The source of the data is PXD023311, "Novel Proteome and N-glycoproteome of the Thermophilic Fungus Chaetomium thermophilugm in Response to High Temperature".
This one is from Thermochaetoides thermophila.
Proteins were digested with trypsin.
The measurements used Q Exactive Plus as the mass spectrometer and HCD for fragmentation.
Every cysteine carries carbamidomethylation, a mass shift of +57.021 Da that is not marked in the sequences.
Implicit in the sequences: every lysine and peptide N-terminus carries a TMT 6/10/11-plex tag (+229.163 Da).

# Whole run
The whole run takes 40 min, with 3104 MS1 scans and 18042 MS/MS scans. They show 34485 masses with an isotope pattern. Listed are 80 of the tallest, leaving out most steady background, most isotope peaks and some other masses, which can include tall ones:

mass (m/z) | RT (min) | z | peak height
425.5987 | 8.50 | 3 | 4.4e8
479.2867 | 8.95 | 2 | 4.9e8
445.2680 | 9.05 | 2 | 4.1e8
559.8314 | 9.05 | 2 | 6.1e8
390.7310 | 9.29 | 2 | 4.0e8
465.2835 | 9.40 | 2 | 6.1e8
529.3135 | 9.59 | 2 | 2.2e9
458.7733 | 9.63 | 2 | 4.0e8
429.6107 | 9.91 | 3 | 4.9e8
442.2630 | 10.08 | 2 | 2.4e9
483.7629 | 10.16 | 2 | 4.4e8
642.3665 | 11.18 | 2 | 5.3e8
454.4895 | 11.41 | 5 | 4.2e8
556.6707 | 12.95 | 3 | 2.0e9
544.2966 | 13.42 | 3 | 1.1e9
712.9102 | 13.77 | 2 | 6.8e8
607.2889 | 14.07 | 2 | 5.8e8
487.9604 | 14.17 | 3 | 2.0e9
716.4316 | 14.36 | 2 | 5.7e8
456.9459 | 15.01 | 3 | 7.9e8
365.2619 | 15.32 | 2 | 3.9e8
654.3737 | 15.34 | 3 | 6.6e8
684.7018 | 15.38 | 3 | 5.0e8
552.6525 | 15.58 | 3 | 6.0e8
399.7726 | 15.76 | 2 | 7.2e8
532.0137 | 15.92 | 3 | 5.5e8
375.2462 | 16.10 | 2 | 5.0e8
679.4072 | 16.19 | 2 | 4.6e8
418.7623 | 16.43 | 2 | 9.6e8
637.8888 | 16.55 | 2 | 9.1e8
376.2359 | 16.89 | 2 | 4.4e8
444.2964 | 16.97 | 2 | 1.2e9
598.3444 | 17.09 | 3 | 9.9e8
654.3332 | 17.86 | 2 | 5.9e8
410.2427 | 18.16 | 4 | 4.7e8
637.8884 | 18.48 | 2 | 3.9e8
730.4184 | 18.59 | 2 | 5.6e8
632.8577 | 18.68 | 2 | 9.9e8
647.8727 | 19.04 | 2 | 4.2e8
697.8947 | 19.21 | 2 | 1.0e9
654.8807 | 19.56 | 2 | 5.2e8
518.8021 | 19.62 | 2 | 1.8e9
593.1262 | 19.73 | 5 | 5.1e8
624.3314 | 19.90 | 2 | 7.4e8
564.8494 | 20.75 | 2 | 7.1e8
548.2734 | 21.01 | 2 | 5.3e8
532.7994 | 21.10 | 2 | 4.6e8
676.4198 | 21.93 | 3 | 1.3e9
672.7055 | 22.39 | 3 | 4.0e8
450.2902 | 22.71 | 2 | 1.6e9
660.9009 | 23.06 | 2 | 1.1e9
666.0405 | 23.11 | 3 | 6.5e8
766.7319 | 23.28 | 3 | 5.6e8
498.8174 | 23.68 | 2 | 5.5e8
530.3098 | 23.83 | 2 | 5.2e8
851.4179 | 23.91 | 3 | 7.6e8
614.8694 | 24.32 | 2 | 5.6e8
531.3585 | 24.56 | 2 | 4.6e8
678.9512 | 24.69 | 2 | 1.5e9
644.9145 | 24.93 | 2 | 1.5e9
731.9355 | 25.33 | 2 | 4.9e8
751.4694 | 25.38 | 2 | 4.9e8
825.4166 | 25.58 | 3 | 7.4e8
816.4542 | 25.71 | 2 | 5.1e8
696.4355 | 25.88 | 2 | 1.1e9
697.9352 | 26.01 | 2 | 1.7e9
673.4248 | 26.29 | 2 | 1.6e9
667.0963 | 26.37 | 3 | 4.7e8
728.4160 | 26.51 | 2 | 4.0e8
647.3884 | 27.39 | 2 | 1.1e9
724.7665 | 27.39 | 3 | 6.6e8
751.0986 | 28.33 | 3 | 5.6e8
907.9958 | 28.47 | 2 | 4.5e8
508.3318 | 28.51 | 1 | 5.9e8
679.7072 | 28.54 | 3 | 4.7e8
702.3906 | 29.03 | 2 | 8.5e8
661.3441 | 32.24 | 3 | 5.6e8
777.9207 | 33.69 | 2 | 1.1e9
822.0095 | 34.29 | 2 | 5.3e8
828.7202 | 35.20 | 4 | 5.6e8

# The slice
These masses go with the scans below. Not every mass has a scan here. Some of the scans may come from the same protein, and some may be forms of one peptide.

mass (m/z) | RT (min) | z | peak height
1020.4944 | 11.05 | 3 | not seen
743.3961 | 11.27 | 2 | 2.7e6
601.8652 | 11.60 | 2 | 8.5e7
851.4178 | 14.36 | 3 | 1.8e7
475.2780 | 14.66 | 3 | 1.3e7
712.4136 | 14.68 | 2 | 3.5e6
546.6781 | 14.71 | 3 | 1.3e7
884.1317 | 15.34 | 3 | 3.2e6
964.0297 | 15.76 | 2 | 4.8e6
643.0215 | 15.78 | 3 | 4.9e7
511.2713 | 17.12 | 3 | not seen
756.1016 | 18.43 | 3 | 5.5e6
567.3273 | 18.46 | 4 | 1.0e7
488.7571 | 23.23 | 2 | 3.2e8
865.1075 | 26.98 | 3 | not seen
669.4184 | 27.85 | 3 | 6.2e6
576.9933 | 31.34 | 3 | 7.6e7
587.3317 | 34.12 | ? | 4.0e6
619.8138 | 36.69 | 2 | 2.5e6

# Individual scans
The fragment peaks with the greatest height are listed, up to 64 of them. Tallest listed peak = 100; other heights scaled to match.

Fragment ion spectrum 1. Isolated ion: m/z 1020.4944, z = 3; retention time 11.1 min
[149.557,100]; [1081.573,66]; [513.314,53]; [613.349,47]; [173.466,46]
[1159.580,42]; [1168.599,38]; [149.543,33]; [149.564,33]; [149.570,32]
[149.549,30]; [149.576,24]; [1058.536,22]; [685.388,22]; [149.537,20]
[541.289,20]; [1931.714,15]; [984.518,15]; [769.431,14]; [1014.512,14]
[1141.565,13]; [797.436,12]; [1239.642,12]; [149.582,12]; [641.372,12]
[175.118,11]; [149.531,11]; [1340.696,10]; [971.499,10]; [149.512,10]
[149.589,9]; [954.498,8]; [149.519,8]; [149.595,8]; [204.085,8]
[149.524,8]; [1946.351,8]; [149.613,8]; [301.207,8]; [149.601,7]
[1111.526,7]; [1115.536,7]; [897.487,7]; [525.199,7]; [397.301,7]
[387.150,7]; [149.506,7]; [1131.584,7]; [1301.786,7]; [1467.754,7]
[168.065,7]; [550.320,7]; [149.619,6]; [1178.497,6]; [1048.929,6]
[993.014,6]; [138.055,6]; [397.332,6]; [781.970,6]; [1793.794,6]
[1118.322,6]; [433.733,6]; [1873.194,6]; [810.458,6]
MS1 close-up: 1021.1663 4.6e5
Fragment matches:
175.118,y1
513.314,y4
641.372,y5
769.431,y6
897.487,y7
984.518,y8
1081.573,y9
541.289,y9 2+
1168.599,y10
1239.642,y11
1340.696,y12
301.207,b1
613.349,b4
797.436,b6
971.499,b8
1058.536,b9
1159.580,b10
1141.565,b10-H2O
1131.584,a10
387.150,PSSD internal
Suggested sequence: APSQPSSSSTPSSDSSTASPSQQQPQIR (confident)

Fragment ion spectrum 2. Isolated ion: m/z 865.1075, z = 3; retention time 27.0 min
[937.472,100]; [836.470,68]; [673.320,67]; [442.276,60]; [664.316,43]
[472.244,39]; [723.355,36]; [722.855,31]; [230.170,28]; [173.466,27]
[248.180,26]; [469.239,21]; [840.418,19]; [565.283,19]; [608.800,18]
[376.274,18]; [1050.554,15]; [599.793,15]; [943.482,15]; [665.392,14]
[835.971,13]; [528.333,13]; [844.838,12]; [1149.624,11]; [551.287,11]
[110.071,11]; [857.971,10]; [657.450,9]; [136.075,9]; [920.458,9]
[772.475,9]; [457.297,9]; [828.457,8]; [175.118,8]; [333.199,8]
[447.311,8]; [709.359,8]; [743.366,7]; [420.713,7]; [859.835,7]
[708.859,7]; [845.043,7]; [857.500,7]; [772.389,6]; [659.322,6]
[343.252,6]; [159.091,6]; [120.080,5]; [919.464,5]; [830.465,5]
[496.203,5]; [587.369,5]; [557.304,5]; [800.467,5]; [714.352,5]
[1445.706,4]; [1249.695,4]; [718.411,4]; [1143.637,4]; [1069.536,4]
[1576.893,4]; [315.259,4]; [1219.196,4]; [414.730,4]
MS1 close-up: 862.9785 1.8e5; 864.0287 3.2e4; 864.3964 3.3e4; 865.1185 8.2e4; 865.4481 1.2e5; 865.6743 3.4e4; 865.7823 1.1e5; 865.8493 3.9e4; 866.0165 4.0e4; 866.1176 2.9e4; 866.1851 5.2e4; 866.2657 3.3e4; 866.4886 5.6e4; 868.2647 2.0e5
Fragment matches:
175.118,y1
442.276,y4
557.304,y5
743.366,y7
840.418,y8
420.713,y8 2+
937.472,y9
469.239,y9 2+
1050.554,y10
1149.624,y11
457.297,b2
528.333,b3
665.392,b4
333.199,b4 2+
828.457,b5
414.730,b5 2+
943.482,b6
472.244,b6 2+
565.283,b7 2+
608.800,b8 2+
673.320,b9 2+
722.855,b10 2+
772.389,b11 2+
919.464,y9-H2O
599.793,b8-H2O 2+
664.316,b9-H2O 2+
496.203,PPGED internal
110.071,immonium H
136.075,immonium Y
159.091,immonium W
230.170,intact tag
723.355,b10 2+ isotope
Suggested sequence: NIAHYDWSEVVIPPGEDPVAR (confident)

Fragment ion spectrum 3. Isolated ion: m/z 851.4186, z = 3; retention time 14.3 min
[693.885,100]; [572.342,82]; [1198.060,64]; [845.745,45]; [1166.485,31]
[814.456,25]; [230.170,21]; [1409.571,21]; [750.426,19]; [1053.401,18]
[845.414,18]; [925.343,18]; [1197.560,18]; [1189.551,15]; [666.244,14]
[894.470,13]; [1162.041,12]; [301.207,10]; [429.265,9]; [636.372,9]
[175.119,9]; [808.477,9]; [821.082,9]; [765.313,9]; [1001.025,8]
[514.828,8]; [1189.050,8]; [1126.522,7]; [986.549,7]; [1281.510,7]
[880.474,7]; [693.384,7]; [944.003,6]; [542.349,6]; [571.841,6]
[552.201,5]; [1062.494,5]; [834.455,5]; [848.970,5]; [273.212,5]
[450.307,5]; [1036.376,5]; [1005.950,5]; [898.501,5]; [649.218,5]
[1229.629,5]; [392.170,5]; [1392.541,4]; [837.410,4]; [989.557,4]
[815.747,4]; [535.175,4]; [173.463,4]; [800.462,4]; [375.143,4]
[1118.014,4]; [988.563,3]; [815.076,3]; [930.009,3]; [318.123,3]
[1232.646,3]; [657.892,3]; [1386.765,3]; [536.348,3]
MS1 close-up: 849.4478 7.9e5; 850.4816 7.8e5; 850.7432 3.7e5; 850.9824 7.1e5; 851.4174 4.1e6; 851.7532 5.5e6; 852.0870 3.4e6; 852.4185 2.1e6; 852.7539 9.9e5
Fragment matches:
175.119,y1
392.170,y3
552.201,y4
666.244,y5
765.313,y6
925.343,y7
1053.401,y8
1166.485,y9
1281.510,y10
1409.571,y11
1005.950,y14 2+
1062.494,y15 2+
1126.522,y16 2+
301.207,b1
429.265,b2
542.349,b3
450.307,b4 2+
514.828,b5 2+
572.342,b6 2+
636.372,b7 2+
1386.765,b8
693.885,b8 2+
750.426,b9 2+
814.456,b10 2+
894.470,b11 2+
944.003,b12 2+
1001.025,b13 2+
318.123,y2-NH3
375.143,y3-NH3
535.175,y4-NH3
649.218,y5-NH3
1036.376,y8-NH3
1392.541,y11-NH3
1118.014,y16-NH3 2+
273.212,a1
845.414,p-H2O 3+
845.745,p-NH3 3+
230.170,intact tag
Suggested sequence: AQLKEDQDIQCVNCGCR (confident)

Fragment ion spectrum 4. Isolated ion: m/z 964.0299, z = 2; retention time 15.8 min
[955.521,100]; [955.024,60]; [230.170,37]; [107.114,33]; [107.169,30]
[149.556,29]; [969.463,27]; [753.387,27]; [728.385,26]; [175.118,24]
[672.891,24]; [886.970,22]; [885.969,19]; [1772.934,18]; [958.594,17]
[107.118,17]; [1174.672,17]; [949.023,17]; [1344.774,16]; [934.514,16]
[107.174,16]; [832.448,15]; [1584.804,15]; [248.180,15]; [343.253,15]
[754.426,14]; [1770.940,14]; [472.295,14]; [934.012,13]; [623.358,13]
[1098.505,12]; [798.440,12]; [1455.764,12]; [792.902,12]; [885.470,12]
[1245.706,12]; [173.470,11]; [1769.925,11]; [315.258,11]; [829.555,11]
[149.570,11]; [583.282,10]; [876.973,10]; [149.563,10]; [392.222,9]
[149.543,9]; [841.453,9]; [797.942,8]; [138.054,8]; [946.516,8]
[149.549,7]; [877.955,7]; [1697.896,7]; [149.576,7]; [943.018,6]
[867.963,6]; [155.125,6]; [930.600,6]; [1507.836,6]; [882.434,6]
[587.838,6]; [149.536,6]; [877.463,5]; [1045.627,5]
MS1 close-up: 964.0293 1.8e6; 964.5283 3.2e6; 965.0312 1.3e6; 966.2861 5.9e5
Fragment matches:
175.118,y1
583.282,y5
753.387,y7
882.434,y8
969.463,y9
1098.505,y10
1455.764,y11
728.385,y11 2+
1584.804,y12
792.902,y12 2+
343.253,b1
472.295,b2
829.555,b3
958.594,b4
1045.627,b5
1174.672,b6
587.838,b6 2+
1245.706,b7
623.358,b7 2+
1344.774,b8
672.891,b8 2+
1507.836,b9
754.426,b9 2+
797.942,b10 2+
841.453,b11 2+
876.973,b12 2+
832.448,b11-H2O 2+
867.963,b12-H2O 2+
315.258,a1
930.600,a4
955.024,p-H2O 2+
955.521,p-NH3 2+
230.170,intact tag
798.440,b10 2+ isotope
Suggested sequence: IEKESEAVYSSAR (confident)

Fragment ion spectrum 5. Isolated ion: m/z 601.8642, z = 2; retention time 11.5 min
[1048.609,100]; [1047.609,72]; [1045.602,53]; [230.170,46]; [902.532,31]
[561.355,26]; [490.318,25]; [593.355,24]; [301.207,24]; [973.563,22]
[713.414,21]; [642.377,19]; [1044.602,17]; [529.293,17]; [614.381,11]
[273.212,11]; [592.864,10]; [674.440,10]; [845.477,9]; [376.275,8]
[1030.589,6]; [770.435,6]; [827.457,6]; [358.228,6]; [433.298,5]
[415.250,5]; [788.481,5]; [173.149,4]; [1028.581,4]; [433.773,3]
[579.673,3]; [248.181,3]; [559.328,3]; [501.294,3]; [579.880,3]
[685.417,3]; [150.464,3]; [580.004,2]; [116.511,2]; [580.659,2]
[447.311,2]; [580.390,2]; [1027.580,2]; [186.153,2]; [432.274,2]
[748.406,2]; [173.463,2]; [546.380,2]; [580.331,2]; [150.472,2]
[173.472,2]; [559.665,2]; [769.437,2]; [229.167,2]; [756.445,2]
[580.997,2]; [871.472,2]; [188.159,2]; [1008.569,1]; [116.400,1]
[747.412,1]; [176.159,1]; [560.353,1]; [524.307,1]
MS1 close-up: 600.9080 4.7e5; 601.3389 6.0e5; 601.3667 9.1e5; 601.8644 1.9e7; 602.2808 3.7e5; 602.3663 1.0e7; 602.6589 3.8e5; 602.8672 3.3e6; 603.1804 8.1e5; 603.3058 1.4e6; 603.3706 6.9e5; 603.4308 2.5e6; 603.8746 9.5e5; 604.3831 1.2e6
Fragment matches:
376.275,y1
433.298,y2
490.318,y3
561.355,y4
674.440,y5
788.481,y6
902.532,y8
301.207,b1
358.228,b2
415.250,b3
529.293,b4
642.377,b5
713.414,b6
770.435,b7
827.457,b8
273.212,a1
614.381,a5
685.417,a6
592.864,p-H2O 2+
593.355,p-NH3 2+
230.170,intact tag
Suggested sequence: AGGNLAGGK (confident)

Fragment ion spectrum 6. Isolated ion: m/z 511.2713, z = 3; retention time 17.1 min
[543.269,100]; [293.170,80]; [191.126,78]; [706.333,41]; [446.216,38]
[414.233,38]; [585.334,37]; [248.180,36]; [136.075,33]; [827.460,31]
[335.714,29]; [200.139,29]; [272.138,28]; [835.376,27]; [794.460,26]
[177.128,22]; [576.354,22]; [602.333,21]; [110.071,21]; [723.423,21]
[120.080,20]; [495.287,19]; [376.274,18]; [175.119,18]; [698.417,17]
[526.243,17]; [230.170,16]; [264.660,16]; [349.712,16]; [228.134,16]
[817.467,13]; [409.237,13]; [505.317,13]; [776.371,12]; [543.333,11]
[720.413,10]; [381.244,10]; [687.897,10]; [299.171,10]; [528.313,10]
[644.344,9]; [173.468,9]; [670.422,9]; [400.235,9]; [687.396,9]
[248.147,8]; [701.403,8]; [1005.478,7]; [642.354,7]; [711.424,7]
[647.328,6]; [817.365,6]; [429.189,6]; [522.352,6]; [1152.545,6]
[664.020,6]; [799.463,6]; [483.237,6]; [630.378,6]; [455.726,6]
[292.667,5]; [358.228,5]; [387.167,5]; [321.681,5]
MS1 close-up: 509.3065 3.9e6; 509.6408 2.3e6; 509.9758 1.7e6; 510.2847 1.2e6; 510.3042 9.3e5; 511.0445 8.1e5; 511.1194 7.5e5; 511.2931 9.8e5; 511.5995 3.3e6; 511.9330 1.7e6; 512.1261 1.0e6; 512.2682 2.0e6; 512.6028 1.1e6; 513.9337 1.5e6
Fragment matches:
175.119,y1
647.328,y5
776.371,y6
358.228,b2
495.287,b3
248.147,b3 2+
642.354,b4
321.681,b4 2+
110.071,immonium H
120.080,immonium F
230.170,intact tag
Suggested sequence: GAHFIELCAQR at M+1 (tentative)

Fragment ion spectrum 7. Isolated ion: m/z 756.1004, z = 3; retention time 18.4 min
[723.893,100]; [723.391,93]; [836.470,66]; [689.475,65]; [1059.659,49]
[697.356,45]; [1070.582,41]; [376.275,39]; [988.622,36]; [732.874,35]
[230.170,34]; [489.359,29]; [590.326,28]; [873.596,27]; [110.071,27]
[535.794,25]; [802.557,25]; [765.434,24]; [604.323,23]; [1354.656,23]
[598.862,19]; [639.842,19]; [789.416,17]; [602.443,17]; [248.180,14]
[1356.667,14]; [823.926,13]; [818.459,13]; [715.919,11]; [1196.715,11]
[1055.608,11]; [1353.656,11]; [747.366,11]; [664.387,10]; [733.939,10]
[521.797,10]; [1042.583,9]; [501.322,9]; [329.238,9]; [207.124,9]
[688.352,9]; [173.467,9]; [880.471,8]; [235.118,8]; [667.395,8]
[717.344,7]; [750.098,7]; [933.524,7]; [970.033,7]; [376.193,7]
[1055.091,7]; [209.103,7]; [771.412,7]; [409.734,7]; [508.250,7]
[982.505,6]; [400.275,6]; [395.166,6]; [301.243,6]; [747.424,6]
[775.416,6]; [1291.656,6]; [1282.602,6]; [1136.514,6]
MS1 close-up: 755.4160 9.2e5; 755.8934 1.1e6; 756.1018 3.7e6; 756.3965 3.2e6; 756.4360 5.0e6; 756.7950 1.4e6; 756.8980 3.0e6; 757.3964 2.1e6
Fragment matches:
376.275,y1
489.359,y2
602.443,y3
689.475,y4
802.557,y5
873.596,y6
988.622,y7
1059.659,y8
1196.715,y9
598.862,y9 2+
667.395,y10 2+
715.919,y11 2+
329.238,b1
400.275,b2
501.322,b3
664.387,b4
765.434,b5
836.470,b6
933.524,b7
1070.582,b8
535.794,b8 2+
604.323,b9 2+
639.842,b10 2+
697.356,b11 2+
732.874,b12 2+
789.416,b13 2+
747.424,b5-H2O
818.459,b6-H2O
688.352,b11-H2O 2+
823.926,b14-H2O 2+
880.471,b15-H2O 2+
301.243,a1
1042.583,a8
750.098,p-H2O 3+
207.124,PH-CO internal
209.103,HA internal
235.118,PH internal
395.166,HADA internal
110.071,immonium H
230.170,intact tag
Suggested sequence: VATYTAPHHADAISIIK (confident)

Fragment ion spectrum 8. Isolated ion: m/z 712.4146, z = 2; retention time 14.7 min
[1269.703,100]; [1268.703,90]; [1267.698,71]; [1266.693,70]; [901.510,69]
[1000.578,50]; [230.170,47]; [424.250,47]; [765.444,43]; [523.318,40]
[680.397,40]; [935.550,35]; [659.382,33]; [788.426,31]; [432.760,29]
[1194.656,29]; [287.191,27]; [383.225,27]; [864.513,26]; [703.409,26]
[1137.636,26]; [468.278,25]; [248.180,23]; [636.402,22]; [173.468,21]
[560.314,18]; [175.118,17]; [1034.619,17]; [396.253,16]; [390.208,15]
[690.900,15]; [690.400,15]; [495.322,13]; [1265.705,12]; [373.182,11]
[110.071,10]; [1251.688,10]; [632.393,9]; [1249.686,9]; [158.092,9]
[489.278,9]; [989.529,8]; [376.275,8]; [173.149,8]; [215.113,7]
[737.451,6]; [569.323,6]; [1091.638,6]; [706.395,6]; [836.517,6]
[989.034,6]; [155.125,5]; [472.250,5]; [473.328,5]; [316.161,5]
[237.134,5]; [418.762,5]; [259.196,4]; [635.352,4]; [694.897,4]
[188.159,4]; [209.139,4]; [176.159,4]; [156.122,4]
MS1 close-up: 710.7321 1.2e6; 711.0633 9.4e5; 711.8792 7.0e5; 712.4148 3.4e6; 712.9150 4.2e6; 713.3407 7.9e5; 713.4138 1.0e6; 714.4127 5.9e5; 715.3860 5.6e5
Fragment matches:
175.118,y1
390.208,y4
489.278,y5
560.314,y6
659.382,y7
788.426,y8
901.510,y9
1000.578,y10
1137.636,y11
569.323,y11 2+
287.191,b1
424.250,b2
523.318,b3
636.402,b4
765.444,b5
864.513,b6
432.760,b6 2+
935.550,b7
468.278,b7 2+
1034.619,b8
1091.638,b9
158.092,y1-NH3
215.113,y2-NH3
316.161,y3-NH3
373.182,y4-NH3
472.250,y5-NH3
259.196,a1
396.253,a2
495.322,a3
737.451,a5
836.517,a6
703.409,p-H2O 2+
209.139,HV-CO internal
237.134,HV internal
110.071,immonium H
230.170,intact tag
Suggested sequence: GHVLEVAVGTGR (confident)

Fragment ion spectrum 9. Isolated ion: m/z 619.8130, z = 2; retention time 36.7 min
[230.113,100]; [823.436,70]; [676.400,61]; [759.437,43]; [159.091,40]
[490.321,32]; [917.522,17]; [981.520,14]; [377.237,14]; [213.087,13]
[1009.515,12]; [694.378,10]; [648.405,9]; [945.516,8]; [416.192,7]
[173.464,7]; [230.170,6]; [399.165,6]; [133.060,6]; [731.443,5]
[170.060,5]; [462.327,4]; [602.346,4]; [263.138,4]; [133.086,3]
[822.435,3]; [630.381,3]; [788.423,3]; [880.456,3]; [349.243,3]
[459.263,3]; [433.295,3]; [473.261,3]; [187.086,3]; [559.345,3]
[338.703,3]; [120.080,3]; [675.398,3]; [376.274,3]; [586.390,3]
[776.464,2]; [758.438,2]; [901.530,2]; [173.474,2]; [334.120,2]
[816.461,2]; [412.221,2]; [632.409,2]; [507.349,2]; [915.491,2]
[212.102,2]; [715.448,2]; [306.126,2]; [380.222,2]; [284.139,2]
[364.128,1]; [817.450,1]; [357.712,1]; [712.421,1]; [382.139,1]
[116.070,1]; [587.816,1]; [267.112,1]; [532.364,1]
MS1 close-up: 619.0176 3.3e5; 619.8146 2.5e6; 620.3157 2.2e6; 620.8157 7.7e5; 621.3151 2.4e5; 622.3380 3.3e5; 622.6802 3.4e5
Fragment matches:
133.060,y1
230.113,y2
416.192,y3
377.237,b1
490.321,b2
676.400,b3
823.436,b4
1009.515,b5
212.102,y2-H2O
213.087,y2-NH3
399.165,y3-NH3
759.437,b4-CH4SO
945.516,b5-CH4SO
349.243,a1
462.327,a2
648.405,a3
981.520,a5
587.816,p-CH4SO 2+
284.139,WP internal
306.126,WM(+15.99)-CO internal
334.120,WM(+15.99) internal
120.080,immonium F
159.091,immonium W
230.170,intact tag
Suggested sequence: FLWM(+15.99)WPN (confident)

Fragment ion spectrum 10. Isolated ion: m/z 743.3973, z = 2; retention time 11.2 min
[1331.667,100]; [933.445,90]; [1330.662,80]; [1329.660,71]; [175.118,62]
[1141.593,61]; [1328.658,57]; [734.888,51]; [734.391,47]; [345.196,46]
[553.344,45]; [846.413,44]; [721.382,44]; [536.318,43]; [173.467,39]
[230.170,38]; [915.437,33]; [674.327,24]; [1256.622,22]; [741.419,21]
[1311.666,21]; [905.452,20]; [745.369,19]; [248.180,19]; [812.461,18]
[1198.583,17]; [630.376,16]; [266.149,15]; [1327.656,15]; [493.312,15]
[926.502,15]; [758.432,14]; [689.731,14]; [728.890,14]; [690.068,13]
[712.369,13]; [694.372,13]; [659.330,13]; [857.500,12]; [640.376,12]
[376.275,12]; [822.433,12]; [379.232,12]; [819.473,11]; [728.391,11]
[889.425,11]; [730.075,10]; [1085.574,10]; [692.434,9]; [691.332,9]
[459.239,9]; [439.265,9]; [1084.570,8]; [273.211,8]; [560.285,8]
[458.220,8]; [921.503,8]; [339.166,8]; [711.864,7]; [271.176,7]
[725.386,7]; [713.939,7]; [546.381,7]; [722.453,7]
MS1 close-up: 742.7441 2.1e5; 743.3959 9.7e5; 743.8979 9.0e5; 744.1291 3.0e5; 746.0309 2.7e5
Fragment matches:
175.118,y1
553.344,y5
640.376,y6
741.419,y7
812.461,y8
926.502,y9
1084.570,y11
1141.593,y12
345.196,b1
459.239,b3
560.285,b4
674.327,b5
745.369,b6
846.413,b7
933.445,b8
1198.583,b11
1311.666,b12
271.176,y2-NH3
439.265,y4-NH3
536.318,y5-NH3
915.437,b8-H2O
905.452,a8
734.391,p-H2O 2+
734.888,p-NH3 2+
266.149,PPA internal
379.232,PPAI internal
230.170,intact tag
1085.574,y11 isotope
Suggested sequence: DGGTNATSPPAIR (confident)

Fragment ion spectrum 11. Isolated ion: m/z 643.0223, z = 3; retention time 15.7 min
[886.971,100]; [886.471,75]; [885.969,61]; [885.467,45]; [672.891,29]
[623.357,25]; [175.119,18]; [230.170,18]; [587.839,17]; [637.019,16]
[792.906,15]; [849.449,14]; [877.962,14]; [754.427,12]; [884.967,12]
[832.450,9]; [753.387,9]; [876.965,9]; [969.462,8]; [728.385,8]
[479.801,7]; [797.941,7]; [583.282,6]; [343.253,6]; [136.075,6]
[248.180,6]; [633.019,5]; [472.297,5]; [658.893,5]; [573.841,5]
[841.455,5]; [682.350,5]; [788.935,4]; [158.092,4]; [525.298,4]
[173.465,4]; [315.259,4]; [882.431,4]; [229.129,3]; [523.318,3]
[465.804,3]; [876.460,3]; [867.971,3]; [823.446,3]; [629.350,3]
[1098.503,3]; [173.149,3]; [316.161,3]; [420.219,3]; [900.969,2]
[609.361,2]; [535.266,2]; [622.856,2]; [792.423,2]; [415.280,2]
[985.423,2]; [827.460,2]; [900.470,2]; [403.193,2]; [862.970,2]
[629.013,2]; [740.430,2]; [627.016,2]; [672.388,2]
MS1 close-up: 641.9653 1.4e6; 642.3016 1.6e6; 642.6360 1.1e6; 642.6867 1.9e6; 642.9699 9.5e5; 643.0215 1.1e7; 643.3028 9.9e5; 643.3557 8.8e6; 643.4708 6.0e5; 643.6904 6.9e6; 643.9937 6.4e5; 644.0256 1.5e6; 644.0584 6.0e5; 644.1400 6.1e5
The same neutral mass as scan 4, at another charge and at about the same time. Shared peaks include scan 4's y1, y5, y7, y8, y9, y10, y11 2+ and y12 2+.
Fragment matches:
175.119,y1
420.219,y4
583.282,y5
682.350,y6
753.387,y7
882.431,y8
969.462,y9
1098.503,y10
728.385,y11 2+
792.906,y12 2+
343.253,b1
472.297,b2
415.280,b3 2+
479.801,b4 2+
523.318,b5 2+
587.839,b6 2+
623.357,b7 2+
672.891,b8 2+
754.427,b9 2+
797.941,b10 2+
841.455,b11 2+
158.092,y1-NH3
229.129,y2-NH3
316.161,y3-NH3
403.193,y4-NH3
788.935,b10-H2O 2+
832.450,b11-H2O 2+
867.971,b12-H2O 2+
315.259,a1
637.019,p-H2O 3+
136.075,immonium Y
230.170,intact tag
Suggested sequence: IEKESEAVYSSAR (confident)

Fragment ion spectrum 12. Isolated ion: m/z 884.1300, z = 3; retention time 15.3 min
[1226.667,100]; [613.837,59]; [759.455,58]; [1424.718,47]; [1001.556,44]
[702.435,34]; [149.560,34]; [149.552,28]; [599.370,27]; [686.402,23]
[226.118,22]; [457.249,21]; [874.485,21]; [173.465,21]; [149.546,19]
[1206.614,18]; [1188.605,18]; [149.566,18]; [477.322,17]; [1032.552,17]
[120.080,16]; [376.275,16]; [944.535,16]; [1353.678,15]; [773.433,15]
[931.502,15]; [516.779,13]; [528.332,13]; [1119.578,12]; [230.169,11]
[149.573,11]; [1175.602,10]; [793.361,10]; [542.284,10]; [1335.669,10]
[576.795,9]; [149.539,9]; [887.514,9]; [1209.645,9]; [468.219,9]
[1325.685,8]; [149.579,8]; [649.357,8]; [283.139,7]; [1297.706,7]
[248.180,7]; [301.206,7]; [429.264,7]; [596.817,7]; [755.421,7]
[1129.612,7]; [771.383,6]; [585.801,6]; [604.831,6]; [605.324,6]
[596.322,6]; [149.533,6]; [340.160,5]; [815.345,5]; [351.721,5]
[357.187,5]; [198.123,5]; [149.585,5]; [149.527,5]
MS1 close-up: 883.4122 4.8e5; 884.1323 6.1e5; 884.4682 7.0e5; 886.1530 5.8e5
Fragment matches:
376.275,y1
477.322,y2
702.435,y4
351.721,y4 2+
759.455,y5
887.514,y6
944.535,y7
1001.556,y8
1129.612,y9
1226.667,y10
613.837,y10 2+
1297.706,y11
649.357,y11 2+
1175.602,y22 2+
301.206,b1
429.264,b2
528.332,b3
599.370,b4
686.402,b5
773.433,b6
874.485,b7
931.502,b8
1032.552,b9
1119.578,b10
1206.614,b11
1353.678,b12
1424.718,b13
1209.645,y10-NH3
604.831,y10-H2O 2+
605.324,y10-NH3 2+
755.421,b6-H2O
1188.605,b11-H2O
1335.669,b12-H2O
1325.685,p 2+
198.123,PQ-CO internal
226.118,PQ internal
283.139,PQG internal
340.160,PQGG internal
468.219,PQGGQ internal
120.080,immonium F
230.169,intact tag
Suggested sequence: AQVASSTGTSSFAPQGGQGPQTK (confident)

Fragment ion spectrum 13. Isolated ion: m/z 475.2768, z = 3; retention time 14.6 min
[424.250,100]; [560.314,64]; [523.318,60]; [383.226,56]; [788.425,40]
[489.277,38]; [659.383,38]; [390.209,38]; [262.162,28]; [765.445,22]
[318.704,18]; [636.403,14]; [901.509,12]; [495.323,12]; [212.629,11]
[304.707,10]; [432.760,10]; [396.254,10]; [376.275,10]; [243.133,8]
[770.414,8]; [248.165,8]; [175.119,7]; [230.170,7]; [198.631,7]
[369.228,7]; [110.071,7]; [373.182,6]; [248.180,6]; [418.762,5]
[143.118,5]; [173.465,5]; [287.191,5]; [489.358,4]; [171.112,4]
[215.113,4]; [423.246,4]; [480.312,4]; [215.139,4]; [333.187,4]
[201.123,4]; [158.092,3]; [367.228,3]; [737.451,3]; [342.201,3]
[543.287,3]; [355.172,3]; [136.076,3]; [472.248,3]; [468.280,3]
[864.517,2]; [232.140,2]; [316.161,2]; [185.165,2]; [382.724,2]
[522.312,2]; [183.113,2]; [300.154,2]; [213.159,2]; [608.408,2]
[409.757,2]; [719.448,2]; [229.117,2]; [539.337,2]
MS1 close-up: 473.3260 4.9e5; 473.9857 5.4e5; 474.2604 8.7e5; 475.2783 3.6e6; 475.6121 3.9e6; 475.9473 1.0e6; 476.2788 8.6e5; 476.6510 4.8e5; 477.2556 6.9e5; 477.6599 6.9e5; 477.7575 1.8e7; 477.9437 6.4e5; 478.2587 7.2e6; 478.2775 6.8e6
The same neutral mass as scan 8, in a different charge state and at about the same time. The peaks in common include scan 8's b7 2+, y1, y4, y5, y6, y7, y8 and y9.
Fragment matches:
175.119,y1
232.140,y2
333.187,y3
390.209,y4
489.277,y5
560.314,y6
659.383,y7
788.425,y8
901.509,y9
287.191,b1
424.250,b2
212.629,b2 2+
523.318,b3
262.162,b3 2+
636.403,b4
318.704,b4 2+
765.445,b5
383.226,b5 2+
864.517,b6
432.760,b6 2+
468.280,b7 2+
158.092,y1-NH3
215.113,y2-NH3
316.161,y3-NH3
373.182,y4-NH3
472.248,y5-NH3
543.287,y6-NH3
770.414,y8-H2O
396.254,a2
495.323,a3
608.408,a4
737.451,a5
143.118,VA-CO internal
171.112,VA internal
185.165,VL-CO internal
201.123,EV-CO internal
213.159,VL internal
215.139,LE-CO internal
229.117,EV internal
243.133,LE internal
300.154,EVA internal
342.201,VLE internal
110.071,immonium H
230.170,intact tag
Suggested sequence: GHVLEVAVGTGR (confident)

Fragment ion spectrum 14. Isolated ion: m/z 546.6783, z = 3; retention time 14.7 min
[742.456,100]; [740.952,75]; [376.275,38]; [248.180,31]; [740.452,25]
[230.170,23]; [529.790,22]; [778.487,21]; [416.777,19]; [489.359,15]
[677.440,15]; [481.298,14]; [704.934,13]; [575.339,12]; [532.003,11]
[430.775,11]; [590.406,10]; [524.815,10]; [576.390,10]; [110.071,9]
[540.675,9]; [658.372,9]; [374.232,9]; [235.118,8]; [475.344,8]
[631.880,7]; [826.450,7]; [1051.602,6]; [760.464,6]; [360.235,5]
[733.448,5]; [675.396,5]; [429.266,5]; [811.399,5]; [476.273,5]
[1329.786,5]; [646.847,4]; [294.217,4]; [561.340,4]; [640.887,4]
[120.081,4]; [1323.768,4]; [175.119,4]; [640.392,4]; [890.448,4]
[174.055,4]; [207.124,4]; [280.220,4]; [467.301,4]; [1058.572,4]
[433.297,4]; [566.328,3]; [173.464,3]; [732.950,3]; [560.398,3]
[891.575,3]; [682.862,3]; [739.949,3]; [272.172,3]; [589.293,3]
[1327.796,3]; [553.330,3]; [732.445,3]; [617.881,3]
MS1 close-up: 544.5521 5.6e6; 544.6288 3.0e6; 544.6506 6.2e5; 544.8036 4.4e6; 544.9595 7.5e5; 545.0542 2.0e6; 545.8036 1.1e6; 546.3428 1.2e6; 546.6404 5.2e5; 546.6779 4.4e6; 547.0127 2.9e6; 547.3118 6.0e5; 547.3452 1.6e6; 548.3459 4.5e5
Fragment matches:
376.275,y1
489.359,y2
590.406,y3
677.440,y4
778.487,y5
891.575,y6
1051.602,y7
294.217,b1 2+
374.232,b2 2+
430.775,b3 2+
481.298,b4 2+
524.815,b5 2+
575.339,b6 2+
631.880,b7 2+
566.328,b6-H2O 2+
540.675,p-H2O 3+
230.170,intact tag
Suggested sequence: KCITSTIK (confident)

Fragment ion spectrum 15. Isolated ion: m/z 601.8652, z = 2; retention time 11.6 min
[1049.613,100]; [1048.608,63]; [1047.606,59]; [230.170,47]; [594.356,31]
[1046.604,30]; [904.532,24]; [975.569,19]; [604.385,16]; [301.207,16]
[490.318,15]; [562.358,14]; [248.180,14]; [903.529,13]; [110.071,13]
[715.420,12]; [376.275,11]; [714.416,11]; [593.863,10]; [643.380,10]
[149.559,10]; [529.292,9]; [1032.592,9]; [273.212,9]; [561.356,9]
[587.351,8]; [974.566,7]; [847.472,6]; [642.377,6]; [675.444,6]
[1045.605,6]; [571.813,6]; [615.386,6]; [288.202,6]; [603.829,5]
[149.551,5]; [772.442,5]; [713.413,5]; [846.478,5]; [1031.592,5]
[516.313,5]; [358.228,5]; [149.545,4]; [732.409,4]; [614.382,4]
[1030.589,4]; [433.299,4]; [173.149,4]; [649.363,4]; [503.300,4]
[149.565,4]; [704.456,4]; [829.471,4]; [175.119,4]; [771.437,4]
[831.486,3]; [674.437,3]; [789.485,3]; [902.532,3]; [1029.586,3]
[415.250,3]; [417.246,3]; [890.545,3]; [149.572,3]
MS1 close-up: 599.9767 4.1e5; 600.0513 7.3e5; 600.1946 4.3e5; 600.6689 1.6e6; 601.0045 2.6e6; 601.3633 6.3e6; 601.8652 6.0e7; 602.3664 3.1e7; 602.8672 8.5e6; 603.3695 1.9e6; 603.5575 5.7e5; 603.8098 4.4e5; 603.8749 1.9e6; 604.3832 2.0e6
The same precursor as scan 5 and at about the same time. Shared peaks include that scan's b5, b6, y1, y2, y3, y4, y5 and y8.
Fragment matches:
376.275,y1
433.299,y2
490.318,y3
561.356,y4
674.437,y5
902.532,y8
301.207,b1
358.228,b2
415.250,b3
529.292,b4
642.377,b5
713.413,b6
273.212,a1
614.382,a5
230.170,intact tag
Suggested sequence: AGGNLAGGK (fairly confident)

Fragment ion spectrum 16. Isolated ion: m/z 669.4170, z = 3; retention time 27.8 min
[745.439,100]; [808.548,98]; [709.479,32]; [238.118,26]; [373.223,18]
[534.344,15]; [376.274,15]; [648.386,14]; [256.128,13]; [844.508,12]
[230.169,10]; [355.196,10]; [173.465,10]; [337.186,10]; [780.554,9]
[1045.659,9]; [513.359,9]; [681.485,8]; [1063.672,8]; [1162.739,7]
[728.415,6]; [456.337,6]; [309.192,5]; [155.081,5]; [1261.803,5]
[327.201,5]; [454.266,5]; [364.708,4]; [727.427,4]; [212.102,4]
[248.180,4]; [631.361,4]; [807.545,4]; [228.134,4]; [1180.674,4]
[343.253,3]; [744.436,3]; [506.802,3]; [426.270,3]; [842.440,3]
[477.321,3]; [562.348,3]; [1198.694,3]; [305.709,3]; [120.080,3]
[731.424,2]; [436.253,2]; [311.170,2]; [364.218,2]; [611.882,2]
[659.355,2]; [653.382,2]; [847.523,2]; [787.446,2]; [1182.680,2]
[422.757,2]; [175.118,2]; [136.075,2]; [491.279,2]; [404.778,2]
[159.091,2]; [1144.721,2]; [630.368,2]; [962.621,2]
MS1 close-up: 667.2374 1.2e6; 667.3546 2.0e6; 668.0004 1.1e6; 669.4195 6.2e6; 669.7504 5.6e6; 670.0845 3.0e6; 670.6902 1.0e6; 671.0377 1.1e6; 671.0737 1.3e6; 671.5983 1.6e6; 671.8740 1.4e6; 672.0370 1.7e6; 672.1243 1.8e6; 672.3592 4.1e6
Fragment matches:
376.274,y1
477.321,y2
534.344,y3
648.386,y4
745.439,y5
373.223,y5 2+
844.508,y6
422.757,y6 2+
1198.694,y10
343.253,b1
456.337,b2
513.359,b3
709.479,b5
808.548,b6
962.621,b8
1063.672,b9
1162.739,b10
1261.803,b11
631.361,y4-NH3
727.427,y5-H2O
728.415,y5-NH3
364.218,y5-H2O 2+
364.708,y5-NH3 2+
1045.659,b9-H2O
1144.721,b10-H2O
681.485,a5
780.554,a6
155.081,GP internal
212.102,PN internal
238.118,PGT-H2O internal
256.128,PGT internal
311.170,VPN internal
355.196,VPGT internal
454.266,PGTVV internal
230.169,intact tag
Suggested sequence: LLGPVVPGTVVPNGTK (confident)

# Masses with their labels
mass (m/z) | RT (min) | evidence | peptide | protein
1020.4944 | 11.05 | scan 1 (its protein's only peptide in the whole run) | APSQPSSSSTPSSDSSTASPSQQQPQIR | Mitochondrial inner membrane protease ATP23 (G0S437) (rests on one peptide)
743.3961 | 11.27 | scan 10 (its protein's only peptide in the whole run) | DGGTNATSPPAIR | Uncharacterized protein (G0SGQ9) (rests on one peptide)
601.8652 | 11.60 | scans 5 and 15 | AGGNLAGGK | 2-methylcitrate dehydratase-like protein (G0S1D1)
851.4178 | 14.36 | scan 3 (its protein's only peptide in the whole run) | AQLKEDQDIQCVNCGCR | Putative bud site selection protein (G0S4Q2) (rests on one peptide)
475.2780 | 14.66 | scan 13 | GHVLEVAVGTGR | Methyltransferase-like protein (G0SAM8)
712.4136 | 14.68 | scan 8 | GHVLEVAVGTGR | Methyltransferase-like protein (G0SAM8)
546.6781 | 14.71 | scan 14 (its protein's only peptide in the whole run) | KCITSTIK | Mitochondrial import inner membrane translocase subunit (G0S506) (rests on one peptide)
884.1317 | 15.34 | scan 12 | AQVASSTGTSSFAPQGGQGPQTK | Methyltransferase-like protein (G0SAM8)
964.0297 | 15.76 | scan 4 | IEKESEAVYSSAR | methylcrotonoyl-CoA carboxylase (G0S1E6)
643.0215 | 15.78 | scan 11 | IEKESEAVYSSAR | methylcrotonoyl-CoA carboxylase (G0S1E6)
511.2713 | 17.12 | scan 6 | GAHFIELCAQR at M+1 (uncertain) | methylcrotonoyl-CoA carboxylase (G0S1E6), if the peptide is right
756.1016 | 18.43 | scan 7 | VATYTAPHHADAISIIK | methylcrotonoyl-CoA carboxylase (G0S1E6)
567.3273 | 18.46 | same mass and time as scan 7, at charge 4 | VATYTAPHHADAISIIK | methylcrotonoyl-CoA carboxylase (G0S1E6)
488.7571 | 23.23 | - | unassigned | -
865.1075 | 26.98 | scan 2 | NIAHYDWSEVVIPPGEDPVAR | Methyltransferase-like protein (G0SAM8)
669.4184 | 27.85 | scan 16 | LLGPVVPGTVVPNGTK | 2-methylcitrate dehydratase-like protein (G0S1D1)
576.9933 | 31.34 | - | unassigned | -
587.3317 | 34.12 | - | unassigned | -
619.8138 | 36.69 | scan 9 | FLWM(+15.99)WPN | methylcrotonoyl-CoA carboxylase (G0S1E6)

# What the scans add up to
- Scans 2, 8, 12 and 13: 3 peptides of Methyltransferase-like protein (CTHT_0042840, G0SAM8, Chaetomium thermophilum). These scans cover residues 71-93 and 213-245 of its 495 residues.
- Scans 4, 7, 9 and 11: 3 peptides of methylcrotonoyl-CoA carboxylase (CTHT_0013320, G0S1E6, Chaetomium thermophilum). These scans cover residues 75-91, 521-527 and 559-571 of its 613 residues. Scan 6 may belong here too.
- Scans 5, 15 and 16: 2 peptides of 2-methylcitrate dehydratase-like protein (CTHT_0013170, G0S1D1, Chaetomium thermophilum). These scans cover residues 129-144 and 202-210 of its 566 residues.